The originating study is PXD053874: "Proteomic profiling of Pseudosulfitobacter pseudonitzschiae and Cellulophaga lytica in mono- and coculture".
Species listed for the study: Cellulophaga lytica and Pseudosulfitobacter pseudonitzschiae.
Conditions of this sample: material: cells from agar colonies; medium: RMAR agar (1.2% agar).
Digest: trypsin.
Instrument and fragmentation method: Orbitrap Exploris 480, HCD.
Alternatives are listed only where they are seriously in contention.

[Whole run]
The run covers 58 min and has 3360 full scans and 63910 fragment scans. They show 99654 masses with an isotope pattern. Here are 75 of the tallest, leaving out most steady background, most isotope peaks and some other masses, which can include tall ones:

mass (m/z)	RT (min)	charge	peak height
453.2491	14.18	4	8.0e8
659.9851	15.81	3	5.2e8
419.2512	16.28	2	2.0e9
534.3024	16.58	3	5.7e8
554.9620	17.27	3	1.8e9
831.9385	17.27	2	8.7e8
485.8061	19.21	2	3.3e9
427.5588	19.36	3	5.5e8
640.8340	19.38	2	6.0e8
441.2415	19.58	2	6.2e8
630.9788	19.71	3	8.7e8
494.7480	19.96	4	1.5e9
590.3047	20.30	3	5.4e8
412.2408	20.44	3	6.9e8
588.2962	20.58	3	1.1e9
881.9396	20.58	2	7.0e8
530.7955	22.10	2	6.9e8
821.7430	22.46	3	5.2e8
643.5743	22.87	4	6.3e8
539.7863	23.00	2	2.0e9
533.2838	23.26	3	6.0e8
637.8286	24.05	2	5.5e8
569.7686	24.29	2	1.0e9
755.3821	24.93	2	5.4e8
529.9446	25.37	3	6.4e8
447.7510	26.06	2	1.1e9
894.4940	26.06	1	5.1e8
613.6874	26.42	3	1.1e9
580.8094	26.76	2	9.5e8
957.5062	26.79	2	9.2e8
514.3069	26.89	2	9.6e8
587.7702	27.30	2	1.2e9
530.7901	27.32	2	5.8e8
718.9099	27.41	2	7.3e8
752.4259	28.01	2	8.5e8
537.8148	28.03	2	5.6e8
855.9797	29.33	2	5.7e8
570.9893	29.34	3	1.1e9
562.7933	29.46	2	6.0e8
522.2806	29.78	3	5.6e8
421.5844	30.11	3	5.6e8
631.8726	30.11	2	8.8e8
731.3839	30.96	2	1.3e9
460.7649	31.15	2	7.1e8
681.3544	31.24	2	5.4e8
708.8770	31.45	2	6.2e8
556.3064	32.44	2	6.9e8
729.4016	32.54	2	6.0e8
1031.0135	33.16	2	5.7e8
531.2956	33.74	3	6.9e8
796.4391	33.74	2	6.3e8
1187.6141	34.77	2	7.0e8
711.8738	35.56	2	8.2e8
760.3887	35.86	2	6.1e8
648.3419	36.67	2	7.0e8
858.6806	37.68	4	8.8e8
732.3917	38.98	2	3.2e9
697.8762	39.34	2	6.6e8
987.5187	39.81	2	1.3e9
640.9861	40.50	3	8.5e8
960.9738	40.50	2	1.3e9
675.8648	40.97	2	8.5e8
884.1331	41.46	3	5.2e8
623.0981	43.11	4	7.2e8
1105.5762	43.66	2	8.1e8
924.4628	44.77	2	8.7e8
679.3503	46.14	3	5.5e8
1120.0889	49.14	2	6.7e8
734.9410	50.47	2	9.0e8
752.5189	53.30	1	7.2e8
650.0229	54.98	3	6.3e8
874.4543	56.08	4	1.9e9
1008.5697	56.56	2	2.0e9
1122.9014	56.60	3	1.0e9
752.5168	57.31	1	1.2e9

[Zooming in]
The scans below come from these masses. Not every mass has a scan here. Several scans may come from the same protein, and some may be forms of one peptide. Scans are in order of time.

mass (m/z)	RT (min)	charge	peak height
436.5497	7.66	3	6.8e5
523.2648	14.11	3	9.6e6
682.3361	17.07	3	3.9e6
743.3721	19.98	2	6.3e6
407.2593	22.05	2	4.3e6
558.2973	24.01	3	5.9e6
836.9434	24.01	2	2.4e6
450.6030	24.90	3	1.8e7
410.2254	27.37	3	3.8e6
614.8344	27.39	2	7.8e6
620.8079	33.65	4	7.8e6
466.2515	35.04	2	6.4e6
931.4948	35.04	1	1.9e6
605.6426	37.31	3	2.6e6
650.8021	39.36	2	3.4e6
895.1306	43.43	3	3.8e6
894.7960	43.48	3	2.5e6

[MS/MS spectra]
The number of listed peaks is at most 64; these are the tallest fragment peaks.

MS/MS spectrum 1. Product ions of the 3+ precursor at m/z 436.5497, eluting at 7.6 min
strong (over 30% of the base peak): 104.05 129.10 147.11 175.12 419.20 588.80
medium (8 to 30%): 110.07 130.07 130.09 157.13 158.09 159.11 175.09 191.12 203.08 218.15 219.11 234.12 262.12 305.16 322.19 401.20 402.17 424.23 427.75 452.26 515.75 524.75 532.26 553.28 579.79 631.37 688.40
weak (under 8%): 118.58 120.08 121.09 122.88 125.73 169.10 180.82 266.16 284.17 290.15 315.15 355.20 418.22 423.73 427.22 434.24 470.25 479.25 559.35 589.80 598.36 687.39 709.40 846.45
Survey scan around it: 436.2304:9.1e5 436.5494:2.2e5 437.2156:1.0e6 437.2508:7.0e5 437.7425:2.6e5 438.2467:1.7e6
Annotation: 147.11 -> y1, 284.17 -> y2, 355.20 -> y3, 452.26 -> y4, 709.40 -> y6, 846.45 -> y7, 423.73 -> y7++, 553.28 -> y9++, 588.80 -> y10++, 203.08 -> b2, 129.10 -> y1-H2O, 130.09 -> y1-NH3, 266.16 -> y2-H2O, 479.25 -> y8-NH3++, 579.79 -> y10-H2O++, 175.09 -> a2, 104.05 -> Imm-M, 110.07 -> Imm-H
Top candidate: MAMQHEKPAHK - 0.99
Source protein: Sulphatase-modifying factor protein (Celly_2495, F0RI31)

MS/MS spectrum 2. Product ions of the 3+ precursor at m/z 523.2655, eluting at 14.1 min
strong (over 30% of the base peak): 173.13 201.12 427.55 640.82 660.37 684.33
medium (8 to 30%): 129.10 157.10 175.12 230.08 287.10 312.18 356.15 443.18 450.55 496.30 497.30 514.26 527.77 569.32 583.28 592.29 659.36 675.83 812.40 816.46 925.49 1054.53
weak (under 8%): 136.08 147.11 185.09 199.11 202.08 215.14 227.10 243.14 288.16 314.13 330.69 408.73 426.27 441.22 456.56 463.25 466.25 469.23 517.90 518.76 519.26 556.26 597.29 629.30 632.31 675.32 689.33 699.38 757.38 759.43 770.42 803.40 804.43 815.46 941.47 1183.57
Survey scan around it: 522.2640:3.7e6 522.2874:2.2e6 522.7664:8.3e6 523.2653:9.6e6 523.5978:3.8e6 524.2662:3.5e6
Annotation: 175.12 -> y1, 312.18 -> y2, 441.22 -> y3, 569.32 -> y4, 812.40 -> y6, 925.49 -> y7, 463.25 -> y7++, 1054.53 -> y8, 527.77 -> y8++, 1183.57 -> y9, 592.29 -> y9++, 640.82 -> y10++, 427.55 -> y10+++, 456.56 -> y11+++, 201.12 -> b2, 288.16 -> b3, 518.76 -> y8-H2O++, 583.28 -> y9-H2O++, 675.32 -> y11-H2O++, 173.13 -> a2, 157.10 -> int SP-CO, 185.09 -> int SP, 199.11 -> int PE-CO, 215.14 -> int EL-CO, 227.10 -> int PE, 243.14 -> int EL, 314.13 -> int SPE, 356.15 -> int PEE, 443.18 -> int SPEE, 469.23 -> int PEEL, 597.29 -> int PEELQ, 519.26 -> y8-H2O++ isotope, 675.83 -> y11-H2O++ isotope
Top candidate: SLSPEELQDKEHR - 0.99
Source protein: UDP-glucuronate decarboxylase (Celly_1363, F0RHE8)

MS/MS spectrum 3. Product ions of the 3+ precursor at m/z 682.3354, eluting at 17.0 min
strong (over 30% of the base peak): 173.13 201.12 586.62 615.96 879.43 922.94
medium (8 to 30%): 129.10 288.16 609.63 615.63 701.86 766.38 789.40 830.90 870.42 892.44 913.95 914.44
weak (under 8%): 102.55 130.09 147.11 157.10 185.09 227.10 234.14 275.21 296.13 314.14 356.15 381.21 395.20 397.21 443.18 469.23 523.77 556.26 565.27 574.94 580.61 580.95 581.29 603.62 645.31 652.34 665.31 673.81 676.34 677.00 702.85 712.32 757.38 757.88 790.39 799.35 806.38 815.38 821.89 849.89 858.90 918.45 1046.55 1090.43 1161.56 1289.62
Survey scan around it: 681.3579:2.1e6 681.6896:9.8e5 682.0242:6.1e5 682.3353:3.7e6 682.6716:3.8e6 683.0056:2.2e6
Relative to scan 2, the neutral mass is about 477.21 Da heavier. Shared peaks include that scan's b2 and b3. Moved by the same mass: scan 2's y1 to 652.34 (y5 here), y2 to 789.40 (y6 here), y3 to 918.45 (y7 here), y4 to 1046.55 (y8 here), y6 to 1289.62 (y10 here).
Annotation: 147.11 -> y1, 234.14 -> y2, 381.21 -> y3, 652.34 -> y5, 789.40 -> y6, 395.20 -> y6++, 918.45 -> y7, 1046.55 -> y8, 523.77 -> y8++, 1161.56 -> y9, 581.29 -> y9++, 1289.62 -> y10, 645.31 -> y10++, 701.86 -> y11++, 766.38 -> y12++, 830.90 -> y13++, 879.43 -> y14++, 586.62 -> y14+++, 922.94 -> y15++, 615.63 -> y15+++, 201.12 -> b2, 288.16 -> b3, 129.10 -> y1-H2O, 130.09 -> y1-NH3, 757.38 -> y12-H2O++, 757.88 -> y12-NH3++, 821.89 -> y13-H2O++, 870.42 -> y14-H2O++, 913.95 -> y15-H2O++, 914.44 -> y15-NH3++, 173.13 -> a2, 676.34 -> prec-H2O+++, 157.10 -> int SP-CO, 185.09 -> int SP, 227.10 -> int PE, 296.13 -> int SPE-H2O, 314.14 -> int SPE, 356.15 -> int PEE, 443.18 -> int SPEE, 469.23 -> int PEEL, 556.26 -> int HRDF, 712.32 -> int PEELQD, 615.96 -> y15+++ isotope
Top candidate: SLSPEELQDKEHRDFSK - 0.99
Source protein: UDP-glucuronate decarboxylase (Celly_1363, F0RHE8)

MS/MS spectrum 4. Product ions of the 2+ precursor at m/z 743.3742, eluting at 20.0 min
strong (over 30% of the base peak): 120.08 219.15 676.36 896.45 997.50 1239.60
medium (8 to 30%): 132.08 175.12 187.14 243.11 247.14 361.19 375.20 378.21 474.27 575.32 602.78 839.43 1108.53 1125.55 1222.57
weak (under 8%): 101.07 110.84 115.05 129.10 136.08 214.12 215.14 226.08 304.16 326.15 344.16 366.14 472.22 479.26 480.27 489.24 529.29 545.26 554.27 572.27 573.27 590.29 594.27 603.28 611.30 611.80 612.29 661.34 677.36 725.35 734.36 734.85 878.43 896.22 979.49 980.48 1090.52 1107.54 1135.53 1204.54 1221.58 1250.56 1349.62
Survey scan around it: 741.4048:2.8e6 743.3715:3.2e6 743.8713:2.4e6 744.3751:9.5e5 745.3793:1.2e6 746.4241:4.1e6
Annotation: 175.12 -> y1, 304.16 -> y2, 375.20 -> y3, 474.27 -> y4, 575.32 -> y5, 676.36 -> y6, 839.43 -> y7, 896.45 -> y8, 997.50 -> y9, 1125.55 -> y10, 1239.60 -> y11, 247.14 -> b2, 361.19 -> b3, 489.24 -> b4, 590.29 -> b5, 878.43 -> y8-H2O, 1107.54 -> y10-H2O, 1108.53 -> y10-NH3, 554.27 -> y10-H2O++, 1221.58 -> y11-H2O, 1222.57 -> y11-NH3, 611.30 -> y11-H2O++, 472.22 -> b4-NH3, 573.27 -> b5-NH3, 219.15 -> a2, 734.36 -> prec-H2O++, 214.12 -> int VN, 243.11 -> int NQ, 326.15 -> int NQT-H2O, 344.16 -> int NQT, 101.07 -> Imm-Q, 120.08 -> Imm-F, 136.08 -> Imm-Y, 611.80 -> y11-H2O++ isotope
Top candidate: FVNQTGYTTVAER - 0.99
Source protein: Sulphatase-modifying factor protein (Celly_2495, F0RI31)

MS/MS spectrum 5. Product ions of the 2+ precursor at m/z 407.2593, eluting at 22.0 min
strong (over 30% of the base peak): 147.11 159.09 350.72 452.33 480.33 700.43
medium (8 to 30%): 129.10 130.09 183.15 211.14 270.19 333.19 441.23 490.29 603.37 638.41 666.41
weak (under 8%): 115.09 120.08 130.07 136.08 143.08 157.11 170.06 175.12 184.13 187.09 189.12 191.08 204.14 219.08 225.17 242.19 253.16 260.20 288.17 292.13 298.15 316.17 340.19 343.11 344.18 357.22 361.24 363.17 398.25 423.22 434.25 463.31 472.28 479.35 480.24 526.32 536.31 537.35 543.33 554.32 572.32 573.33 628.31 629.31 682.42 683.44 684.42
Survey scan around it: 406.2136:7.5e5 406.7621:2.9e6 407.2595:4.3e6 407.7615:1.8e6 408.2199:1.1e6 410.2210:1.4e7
Annotation: 147.11 -> y1, 260.20 -> y2, 361.24 -> y3, 490.29 -> y4, 603.37 -> y5, 700.43 -> y6, 350.72 -> y6++, 211.14 -> b2, 554.32 -> b5, 129.10 -> y1-H2O, 130.09 -> y1-NH3, 472.28 -> y4-H2O, 682.42 -> y6-H2O, 536.31 -> b5-H2O, 183.15 -> a2, 526.32 -> a5, 398.25 -> prec-H2O++, 340.19 -> int PIE, 344.18 -> int IET, 441.23 -> int PIET
Top candidate: IPIETLK - 0.99
Source protein: UDP-glucuronate decarboxylase (Celly_1363, F0RHE8)

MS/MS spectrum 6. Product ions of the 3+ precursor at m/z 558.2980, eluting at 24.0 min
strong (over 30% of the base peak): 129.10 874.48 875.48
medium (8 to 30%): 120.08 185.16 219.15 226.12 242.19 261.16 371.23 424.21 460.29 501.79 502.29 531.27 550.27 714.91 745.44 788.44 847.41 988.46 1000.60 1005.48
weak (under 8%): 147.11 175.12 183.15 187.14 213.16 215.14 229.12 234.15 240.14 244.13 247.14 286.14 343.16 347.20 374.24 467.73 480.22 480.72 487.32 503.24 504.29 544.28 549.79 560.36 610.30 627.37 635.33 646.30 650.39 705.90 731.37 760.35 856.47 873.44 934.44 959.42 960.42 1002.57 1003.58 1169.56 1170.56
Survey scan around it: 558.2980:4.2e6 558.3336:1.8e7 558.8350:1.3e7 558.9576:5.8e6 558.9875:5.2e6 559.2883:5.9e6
Annotation: 175.12 -> y1, 531.27 -> y4, 646.30 -> y5, 959.42 -> y8, 480.22 -> y8++, 1169.56 -> y10, 213.16 -> b2, 185.16 -> a2, 480.72 -> y8++ isotope
Top candidate: VIYKPLPTDDPMQR - 0.90
Source protein: UDP-glucuronate decarboxylase (Celly_1363, F0RHE8)
Further peaks fit a co-eluting peptide: IKEWVIATR/2 at m/z 558.33, with 242.19 -> b2, 347.20 -> y3, 371.23 -> b3, 460.29 -> y4, 745.44 -> y6, 874.48 -> y7, 1002.57 -> y8

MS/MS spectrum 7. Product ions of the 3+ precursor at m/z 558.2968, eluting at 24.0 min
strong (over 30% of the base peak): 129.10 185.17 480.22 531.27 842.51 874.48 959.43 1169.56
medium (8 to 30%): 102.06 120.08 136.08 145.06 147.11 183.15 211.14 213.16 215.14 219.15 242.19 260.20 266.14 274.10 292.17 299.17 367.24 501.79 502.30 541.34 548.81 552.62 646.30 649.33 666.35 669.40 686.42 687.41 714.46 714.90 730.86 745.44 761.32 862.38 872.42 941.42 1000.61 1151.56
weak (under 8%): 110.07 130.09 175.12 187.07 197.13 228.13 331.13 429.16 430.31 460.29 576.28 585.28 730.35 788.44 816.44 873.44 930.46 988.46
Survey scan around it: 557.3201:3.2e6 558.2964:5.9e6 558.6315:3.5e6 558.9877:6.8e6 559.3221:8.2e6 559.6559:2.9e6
Same precursor as scan 6 and at about the same time. Recurring here: that scan's b2, y1, y4, y5, y8, y8++ and y10.
Annotation: 175.12 -> y1, 531.27 -> y4, 266.14 -> y4++, 646.30 -> y5, 761.32 -> y6, 862.38 -> y7, 959.43 -> y8, 480.22 -> y8++, 1169.56 -> y10, 585.28 -> y10++, 649.33 -> y11++, 730.86 -> y12++, 213.16 -> b2, 714.46 -> b6, 941.42 -> y8-H2O, 1151.56 -> y10-H2O, 576.28 -> y10-H2O++, 185.17 -> a2, 552.62 -> prec-NH3+++, 183.15 -> int PL-CO, 211.14 -> int PL, 292.17 -> int YK, 429.16 -> int PTDD, 502.30 -> int IYKP, 136.08 -> Imm-Y
Top candidate: VIYKPLPTDDPMQR - 0.99
Source protein: UDP-glucuronate decarboxylase (Celly_1363, F0RHE8)

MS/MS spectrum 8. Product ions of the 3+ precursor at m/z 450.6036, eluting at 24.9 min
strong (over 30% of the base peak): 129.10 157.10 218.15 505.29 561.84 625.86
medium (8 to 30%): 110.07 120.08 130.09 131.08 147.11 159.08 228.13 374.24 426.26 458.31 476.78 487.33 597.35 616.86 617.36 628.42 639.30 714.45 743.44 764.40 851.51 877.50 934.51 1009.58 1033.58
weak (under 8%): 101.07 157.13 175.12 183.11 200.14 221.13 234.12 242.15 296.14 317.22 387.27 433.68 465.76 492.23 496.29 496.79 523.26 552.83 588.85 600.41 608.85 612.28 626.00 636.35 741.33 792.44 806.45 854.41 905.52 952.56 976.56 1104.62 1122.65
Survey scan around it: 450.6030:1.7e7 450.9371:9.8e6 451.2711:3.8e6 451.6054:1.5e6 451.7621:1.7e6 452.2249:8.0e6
Annotation: 147.11 -> y1, 218.15 -> y2, 317.22 -> y3, 374.24 -> y4, 487.33 -> y5, 600.41 -> y6, 714.45 -> y7, 851.51 -> y8, 426.26 -> y8++, 952.56 -> y9, 476.78 -> y9++, 1009.58 -> y10, 505.29 -> y10++, 561.84 -> y11++, 597.35 -> y12++, 625.86 -> y13++, 157.10 -> b2, 228.13 -> b3, 636.35 -> b7, 976.56 -> b10, 1033.58 -> b11, 130.09 -> y1-NH3, 496.29 -> y10-H2O++, 552.83 -> y11-H2O++, 616.86 -> y13-H2O++, 129.10 -> a2, 200.14 -> a3, 131.08 -> int GT-CO, 159.08 -> int GT, 242.15 -> int GAL, 296.14 -> int GTH, 110.07 -> Imm-H, 496.79 -> y10-H2O++ isotope, 617.36 -> y13-H2O++ isotope
Top candidate: VGALGTHNLLGVAK - 0.99
Source protein: UDP-glucuronate decarboxylase (Celly_1363, F0RHE8)

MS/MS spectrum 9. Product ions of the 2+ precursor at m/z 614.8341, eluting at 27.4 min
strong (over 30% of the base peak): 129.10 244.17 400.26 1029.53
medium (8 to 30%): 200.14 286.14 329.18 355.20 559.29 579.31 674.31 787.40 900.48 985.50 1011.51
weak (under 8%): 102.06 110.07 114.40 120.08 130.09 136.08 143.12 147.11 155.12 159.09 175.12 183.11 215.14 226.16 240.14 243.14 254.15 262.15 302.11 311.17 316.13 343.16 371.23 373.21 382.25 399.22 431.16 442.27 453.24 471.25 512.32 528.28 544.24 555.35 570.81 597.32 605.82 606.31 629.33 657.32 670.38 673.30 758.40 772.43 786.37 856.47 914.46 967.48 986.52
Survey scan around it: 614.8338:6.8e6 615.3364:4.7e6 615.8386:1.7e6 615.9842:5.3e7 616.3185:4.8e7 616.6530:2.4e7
Annotation: 147.11 -> y1, 244.17 -> y2, 373.21 -> y3, 559.29 -> y4, 674.31 -> y5, 787.40 -> y6, 900.48 -> y7, 1029.53 -> y8, 579.31 -> y9++, 200.14 -> b2, 329.18 -> b3, 442.27 -> b4, 555.35 -> b5, 670.38 -> b6, 985.50 -> b8, 129.10 -> y1-H2O, 130.09 -> y1-NH3, 226.16 -> y2-H2O, 355.20 -> y3-H2O, 1011.51 -> y8-H2O, 570.81 -> y9-NH3++, 183.11 -> b2-NH3, 311.17 -> b3-H2O, 605.82 -> prec-H2O++, 215.14 -> int EL-CO, 243.14 -> int EL, 302.11 -> int DW, 316.13 -> int WE, 371.23 -> int KEL, 431.16 -> int DWE, 471.25 -> int ELLD, 528.28 -> int LLDW, 544.24 -> int LDWE, 102.06 -> Imm-E, 159.09 -> Imm-W
Top candidate: AKELLDWEPK - 0.99
Source protein: UDP-glucuronate decarboxylase (Celly_1363, F0RHE8)

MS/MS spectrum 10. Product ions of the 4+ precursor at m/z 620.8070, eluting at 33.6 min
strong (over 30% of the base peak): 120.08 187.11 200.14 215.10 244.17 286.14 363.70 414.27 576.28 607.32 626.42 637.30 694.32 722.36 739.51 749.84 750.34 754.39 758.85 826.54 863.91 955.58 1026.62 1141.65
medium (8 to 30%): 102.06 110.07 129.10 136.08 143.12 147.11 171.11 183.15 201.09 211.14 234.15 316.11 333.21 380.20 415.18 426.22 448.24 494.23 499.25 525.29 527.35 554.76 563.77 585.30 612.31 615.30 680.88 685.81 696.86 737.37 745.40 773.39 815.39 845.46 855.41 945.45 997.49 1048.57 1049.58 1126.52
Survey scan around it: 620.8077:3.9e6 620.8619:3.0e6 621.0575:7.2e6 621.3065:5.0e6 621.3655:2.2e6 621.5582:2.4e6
Annotation: 147.11 -> y1, 234.15 -> y2, 333.21 -> y3, 448.24 -> y4, 585.30 -> y5, 722.36 -> y6, 997.49 -> y8, 499.25 -> y8++, 1126.52 -> y9, 563.77 -> y9++, 637.30 -> y10++, 694.32 -> y11++, 758.85 -> y12++, 815.39 -> y13++, 863.91 -> y14++, 576.28 -> y14+++, 494.23 -> b4, 607.32 -> b5, 754.39 -> b6, 426.22 -> b7++, 129.10 -> y1-H2O, 554.76 -> y9-H2O++, 685.81 -> y11-NH3++, 749.84 -> y12-H2O++, 750.34 -> y12-NH3++, 855.41 -> y14-NH3++, 737.37 -> b6-NH3, 200.14 -> a2, 183.15 -> int PL-CO, 187.11 -> int VS, 211.14 -> int PL, 380.20 -> int IEH, 102.06 -> Imm-E, 110.07 -> Imm-H, 120.08 -> Imm-F
Top candidate: NIEHLFPLENFEFQHHDVSK - 0.99
Source protein: UDP-glucuronate decarboxylase (Celly_1363, F0RHE8)
Further peaks fit a co-eluting peptide: VDAESIVIGIPK/2 at m/z 620.86, with 215.10 -> b2, 244.17 -> y2, 286.14 -> b3, 414.27 -> y4, 415.18 -> b4, 527.35 -> y5, 615.30 -> b6, 626.42 -> y6, 739.51 -> y7, 826.54 -> y8, 955.58 -> y9, 1026.62 -> y10, 1141.65 -> y11

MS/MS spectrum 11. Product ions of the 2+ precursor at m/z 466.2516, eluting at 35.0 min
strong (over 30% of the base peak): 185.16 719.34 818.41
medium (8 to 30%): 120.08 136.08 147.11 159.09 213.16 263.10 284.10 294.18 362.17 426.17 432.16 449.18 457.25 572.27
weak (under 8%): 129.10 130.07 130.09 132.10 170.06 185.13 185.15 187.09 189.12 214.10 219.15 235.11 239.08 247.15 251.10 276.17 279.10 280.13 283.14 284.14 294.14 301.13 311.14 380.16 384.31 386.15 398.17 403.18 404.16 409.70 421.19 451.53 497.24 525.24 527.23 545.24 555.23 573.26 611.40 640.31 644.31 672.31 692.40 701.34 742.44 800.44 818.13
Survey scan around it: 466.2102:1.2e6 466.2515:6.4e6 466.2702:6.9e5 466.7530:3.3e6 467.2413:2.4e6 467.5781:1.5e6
Annotation: 147.11 -> y1, 294.18 -> y2, 457.25 -> y3, 572.27 -> y4, 719.34 -> y5, 818.41 -> y6, 213.16 -> b2, 129.10 -> y1-H2O, 130.09 -> y1-NH3, 276.17 -> y2-H2O, 185.16 -> a2, 219.15 -> int VF-CO, 235.11 -> int FD-CO, 247.15 -> int VF, 251.10 -> int DY-CO, 263.10 -> int FD, 279.10 -> int DY, 283.14 -> int YF-CO, 311.14 -> int YF, 362.17 -> int VFD, 426.17 -> int FDY, 525.24 -> int VFDY, 120.08 -> Imm-F, 136.08 -> Imm-Y
Top candidate: IVFDYFK - 0.99
Source protein: UDP-glucuronate decarboxylase (Celly_1363, F0RHE8)

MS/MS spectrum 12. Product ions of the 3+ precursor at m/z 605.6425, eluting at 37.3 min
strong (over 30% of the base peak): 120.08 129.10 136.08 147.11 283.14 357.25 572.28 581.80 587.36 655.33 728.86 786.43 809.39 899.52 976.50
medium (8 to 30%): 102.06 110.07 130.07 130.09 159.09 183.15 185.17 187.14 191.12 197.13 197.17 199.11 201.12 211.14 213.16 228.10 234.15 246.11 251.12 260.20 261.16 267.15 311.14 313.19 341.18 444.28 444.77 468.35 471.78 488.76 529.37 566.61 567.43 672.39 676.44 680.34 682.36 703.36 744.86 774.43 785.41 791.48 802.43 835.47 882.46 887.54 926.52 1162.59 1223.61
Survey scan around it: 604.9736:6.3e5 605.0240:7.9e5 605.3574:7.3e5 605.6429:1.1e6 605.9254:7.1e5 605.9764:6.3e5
Annotation: 147.11 -> y1, 234.15 -> y2, 488.76 -> y9++, 1162.59 -> y10, 581.80 -> y10++, 655.33 -> y11++, 728.86 -> y12++, 785.41 -> y13++, 246.11 -> b3, 129.10 -> y1-H2O, 130.09 -> y1-NH3, 228.10 -> b3-H2O, 341.18 -> b4-H2O, 120.08 -> Imm-F, 159.09 -> Imm-W
Top candidate: SGTIFFWGDDRSVLSK - 0.90
Source protein: Sulphatase-modifying factor protein (Celly_2495, F0RI31)

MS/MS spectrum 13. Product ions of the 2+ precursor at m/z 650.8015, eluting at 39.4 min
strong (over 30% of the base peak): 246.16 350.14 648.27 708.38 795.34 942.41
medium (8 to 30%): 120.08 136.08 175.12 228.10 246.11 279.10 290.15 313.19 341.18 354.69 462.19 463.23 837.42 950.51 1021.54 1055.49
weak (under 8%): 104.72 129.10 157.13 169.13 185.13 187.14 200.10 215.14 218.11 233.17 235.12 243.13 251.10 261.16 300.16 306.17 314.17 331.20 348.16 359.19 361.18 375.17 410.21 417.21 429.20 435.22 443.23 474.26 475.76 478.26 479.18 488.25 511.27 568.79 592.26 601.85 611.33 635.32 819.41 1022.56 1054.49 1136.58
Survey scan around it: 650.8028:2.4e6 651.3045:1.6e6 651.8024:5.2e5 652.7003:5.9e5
Annotation: 175.12 -> y1, 290.15 -> y2, 462.19 -> y4, 648.27 -> y5, 795.34 -> y6, 942.41 -> y7, 1055.49 -> y8, 246.11 -> b3, 359.19 -> b4, 228.10 -> b3-H2O, 341.18 -> b4-H2O, 488.25 -> b5-H2O, 635.32 -> b6-H2O, 218.11 -> a3, 331.20 -> a4, 187.14 -> int TI-CO, 215.14 -> int TI, 233.17 -> int IF-CO, 261.16 -> int IF, 120.08 -> Imm-F
Top candidate: SGTIFFWGDDR - 0.99
Source protein: Sulphatase-modifying factor protein (Celly_2495, F0RI31)

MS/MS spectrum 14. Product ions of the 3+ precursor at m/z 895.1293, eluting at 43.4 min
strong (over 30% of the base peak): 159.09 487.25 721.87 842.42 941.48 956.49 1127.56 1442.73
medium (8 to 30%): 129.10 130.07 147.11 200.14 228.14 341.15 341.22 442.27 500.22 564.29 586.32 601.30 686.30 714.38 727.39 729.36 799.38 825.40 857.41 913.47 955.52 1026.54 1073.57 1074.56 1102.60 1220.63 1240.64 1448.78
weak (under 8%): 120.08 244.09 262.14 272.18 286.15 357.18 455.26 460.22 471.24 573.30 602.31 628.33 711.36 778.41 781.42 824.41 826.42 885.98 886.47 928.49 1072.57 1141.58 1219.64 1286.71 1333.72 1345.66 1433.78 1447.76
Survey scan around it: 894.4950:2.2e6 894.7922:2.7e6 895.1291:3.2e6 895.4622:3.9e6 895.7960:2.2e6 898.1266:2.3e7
Annotation: 147.11 -> y1, 262.14 -> y2, 487.25 -> y4, 586.32 -> y5, 714.38 -> y7, 955.52 -> y9, 1102.60 -> y10, 1345.66 -> y13, 1442.73 -> y14, 721.87 -> y14++, 778.41 -> y15++, 442.27 -> b4, 711.36 -> b7, 842.42 -> b8, 941.48 -> b9, 471.24 -> b9++, 1127.56 -> b10, 564.29 -> b10++, 1240.64 -> b11, 129.10 -> y1-H2O, 825.40 -> y8-NH3, 824.41 -> b8-H2O, 228.14 -> int GAV, 244.09 -> int QD, 286.15 -> int VW, 341.15 -> int PQD, 500.22 -> int PDGMV, 601.30 -> int PGGEFI, 686.30 -> int PDGMVW, 120.08 -> Imm-F, 159.09 -> Imm-W
Top candidate: DVKVPDGMVWIPGGEFIQGAVPQDK picked at isotope +1 - 0.99
Source protein: Sulphatase-modifying factor protein (Celly_2495, F0RI31)

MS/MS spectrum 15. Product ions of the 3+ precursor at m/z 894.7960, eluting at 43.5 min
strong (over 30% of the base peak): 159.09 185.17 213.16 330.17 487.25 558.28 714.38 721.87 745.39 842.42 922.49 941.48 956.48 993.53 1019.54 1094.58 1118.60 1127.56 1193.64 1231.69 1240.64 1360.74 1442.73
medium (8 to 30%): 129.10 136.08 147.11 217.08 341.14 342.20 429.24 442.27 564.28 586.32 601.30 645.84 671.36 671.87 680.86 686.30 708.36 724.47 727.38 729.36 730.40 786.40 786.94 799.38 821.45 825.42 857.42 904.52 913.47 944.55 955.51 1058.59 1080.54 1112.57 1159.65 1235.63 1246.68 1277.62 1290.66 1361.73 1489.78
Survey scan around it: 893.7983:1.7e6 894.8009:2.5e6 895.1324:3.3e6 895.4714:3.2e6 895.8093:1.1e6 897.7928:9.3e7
Annotation: 147.11 -> y1, 487.25 -> y4, 586.32 -> y5, 714.38 -> y7, 955.51 -> y9, 1442.73 -> y14, 721.87 -> y14++, 442.27 -> b4, 842.42 -> b8, 941.48 -> b9, 1127.56 -> b10, 564.28 -> b10++, 1240.64 -> b11, 129.10 -> y1-H2O, 825.42 -> y8-NH3, 341.14 -> int PQD, 601.30 -> int PGGEFI, 686.30 -> int PDGMVW, 159.09 -> Imm-W
Top candidate: DVKVPDGMVWIPGGEFIQGAVPQDK - 0.90
Source protein: Sulphatase-modifying factor protein (Celly_2495, F0RI31)
Further peaks fit a co-eluting peptide: SELVEIVDSLENKVSK/2 at m/z 894.98, with 217.08 -> b2, 330.17 -> b3, 429.24 -> b4, 558.28 -> b5, 904.52 -> y8, 1019.54 -> y9, 1118.60 -> y10, 1231.69 -> y11

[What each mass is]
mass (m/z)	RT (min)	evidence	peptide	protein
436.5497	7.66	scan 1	MAMQHEKPAHK	Sulphatase-modifying factor protein (F0RI31)
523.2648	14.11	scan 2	SLSPEELQDKEHR	UDP-glucuronate decarboxylase (F0RHE8)
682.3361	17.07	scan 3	SLSPEELQDKEHRDFSK	UDP-glucuronate decarboxylase (F0RHE8)
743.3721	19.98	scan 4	FVNQTGYTTVAER	Sulphatase-modifying factor protein (F0RI31)
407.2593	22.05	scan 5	IPIETLK	UDP-glucuronate decarboxylase (F0RHE8)
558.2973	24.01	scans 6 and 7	VIYKPLPTDDPMQR	UDP-glucuronate decarboxylase (F0RHE8)
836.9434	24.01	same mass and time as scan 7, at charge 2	VIYKPLPTDDPMQR	UDP-glucuronate decarboxylase (F0RHE8)
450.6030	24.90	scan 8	VGALGTHNLLGVAK	UDP-glucuronate decarboxylase (F0RHE8)
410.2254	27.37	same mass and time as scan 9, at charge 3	AKELLDWEPK	UDP-glucuronate decarboxylase (F0RHE8)
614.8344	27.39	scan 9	AKELLDWEPK	UDP-glucuronate decarboxylase (F0RHE8)
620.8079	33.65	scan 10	NIEHLFPLENFEFQHHDVSK	UDP-glucuronate decarboxylase (F0RHE8)
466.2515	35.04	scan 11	IVFDYFK	UDP-glucuronate decarboxylase (F0RHE8)
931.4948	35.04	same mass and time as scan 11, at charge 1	IVFDYFK	UDP-glucuronate decarboxylase (F0RHE8)
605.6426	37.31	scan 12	SGTIFFWGDDRSVLSK	Sulphatase-modifying factor protein (F0RI31)
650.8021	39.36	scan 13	SGTIFFWGDDR	Sulphatase-modifying factor protein (F0RI31)
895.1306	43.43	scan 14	DVKVPDGMVWIPGGEFIQGAVPQDK picked at isotope +1	Sulphatase-modifying factor protein (F0RI31)
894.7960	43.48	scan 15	DVKVPDGMVWIPGGEFIQGAVPQDK	Sulphatase-modifying factor protein (F0RI31)

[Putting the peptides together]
- Scans 1, 4, 12, 13, 14 and 15: 5 peptides of Sulphatase-modifying factor protein (Celly_2495, F0RI31). These scans cover residues 60-95, 116-128 and 235-250 of its 380 residues.
- Scans 2, 3, 5, 6, 7, 8, 9, 10 and 11: 8 peptides of UDP-glucuronate decarboxylase (Celly_1363, F0RHE8). These scans cover residues 41-60, 86-106, 263-276, 283-292 and 301-324 of its 324 residues.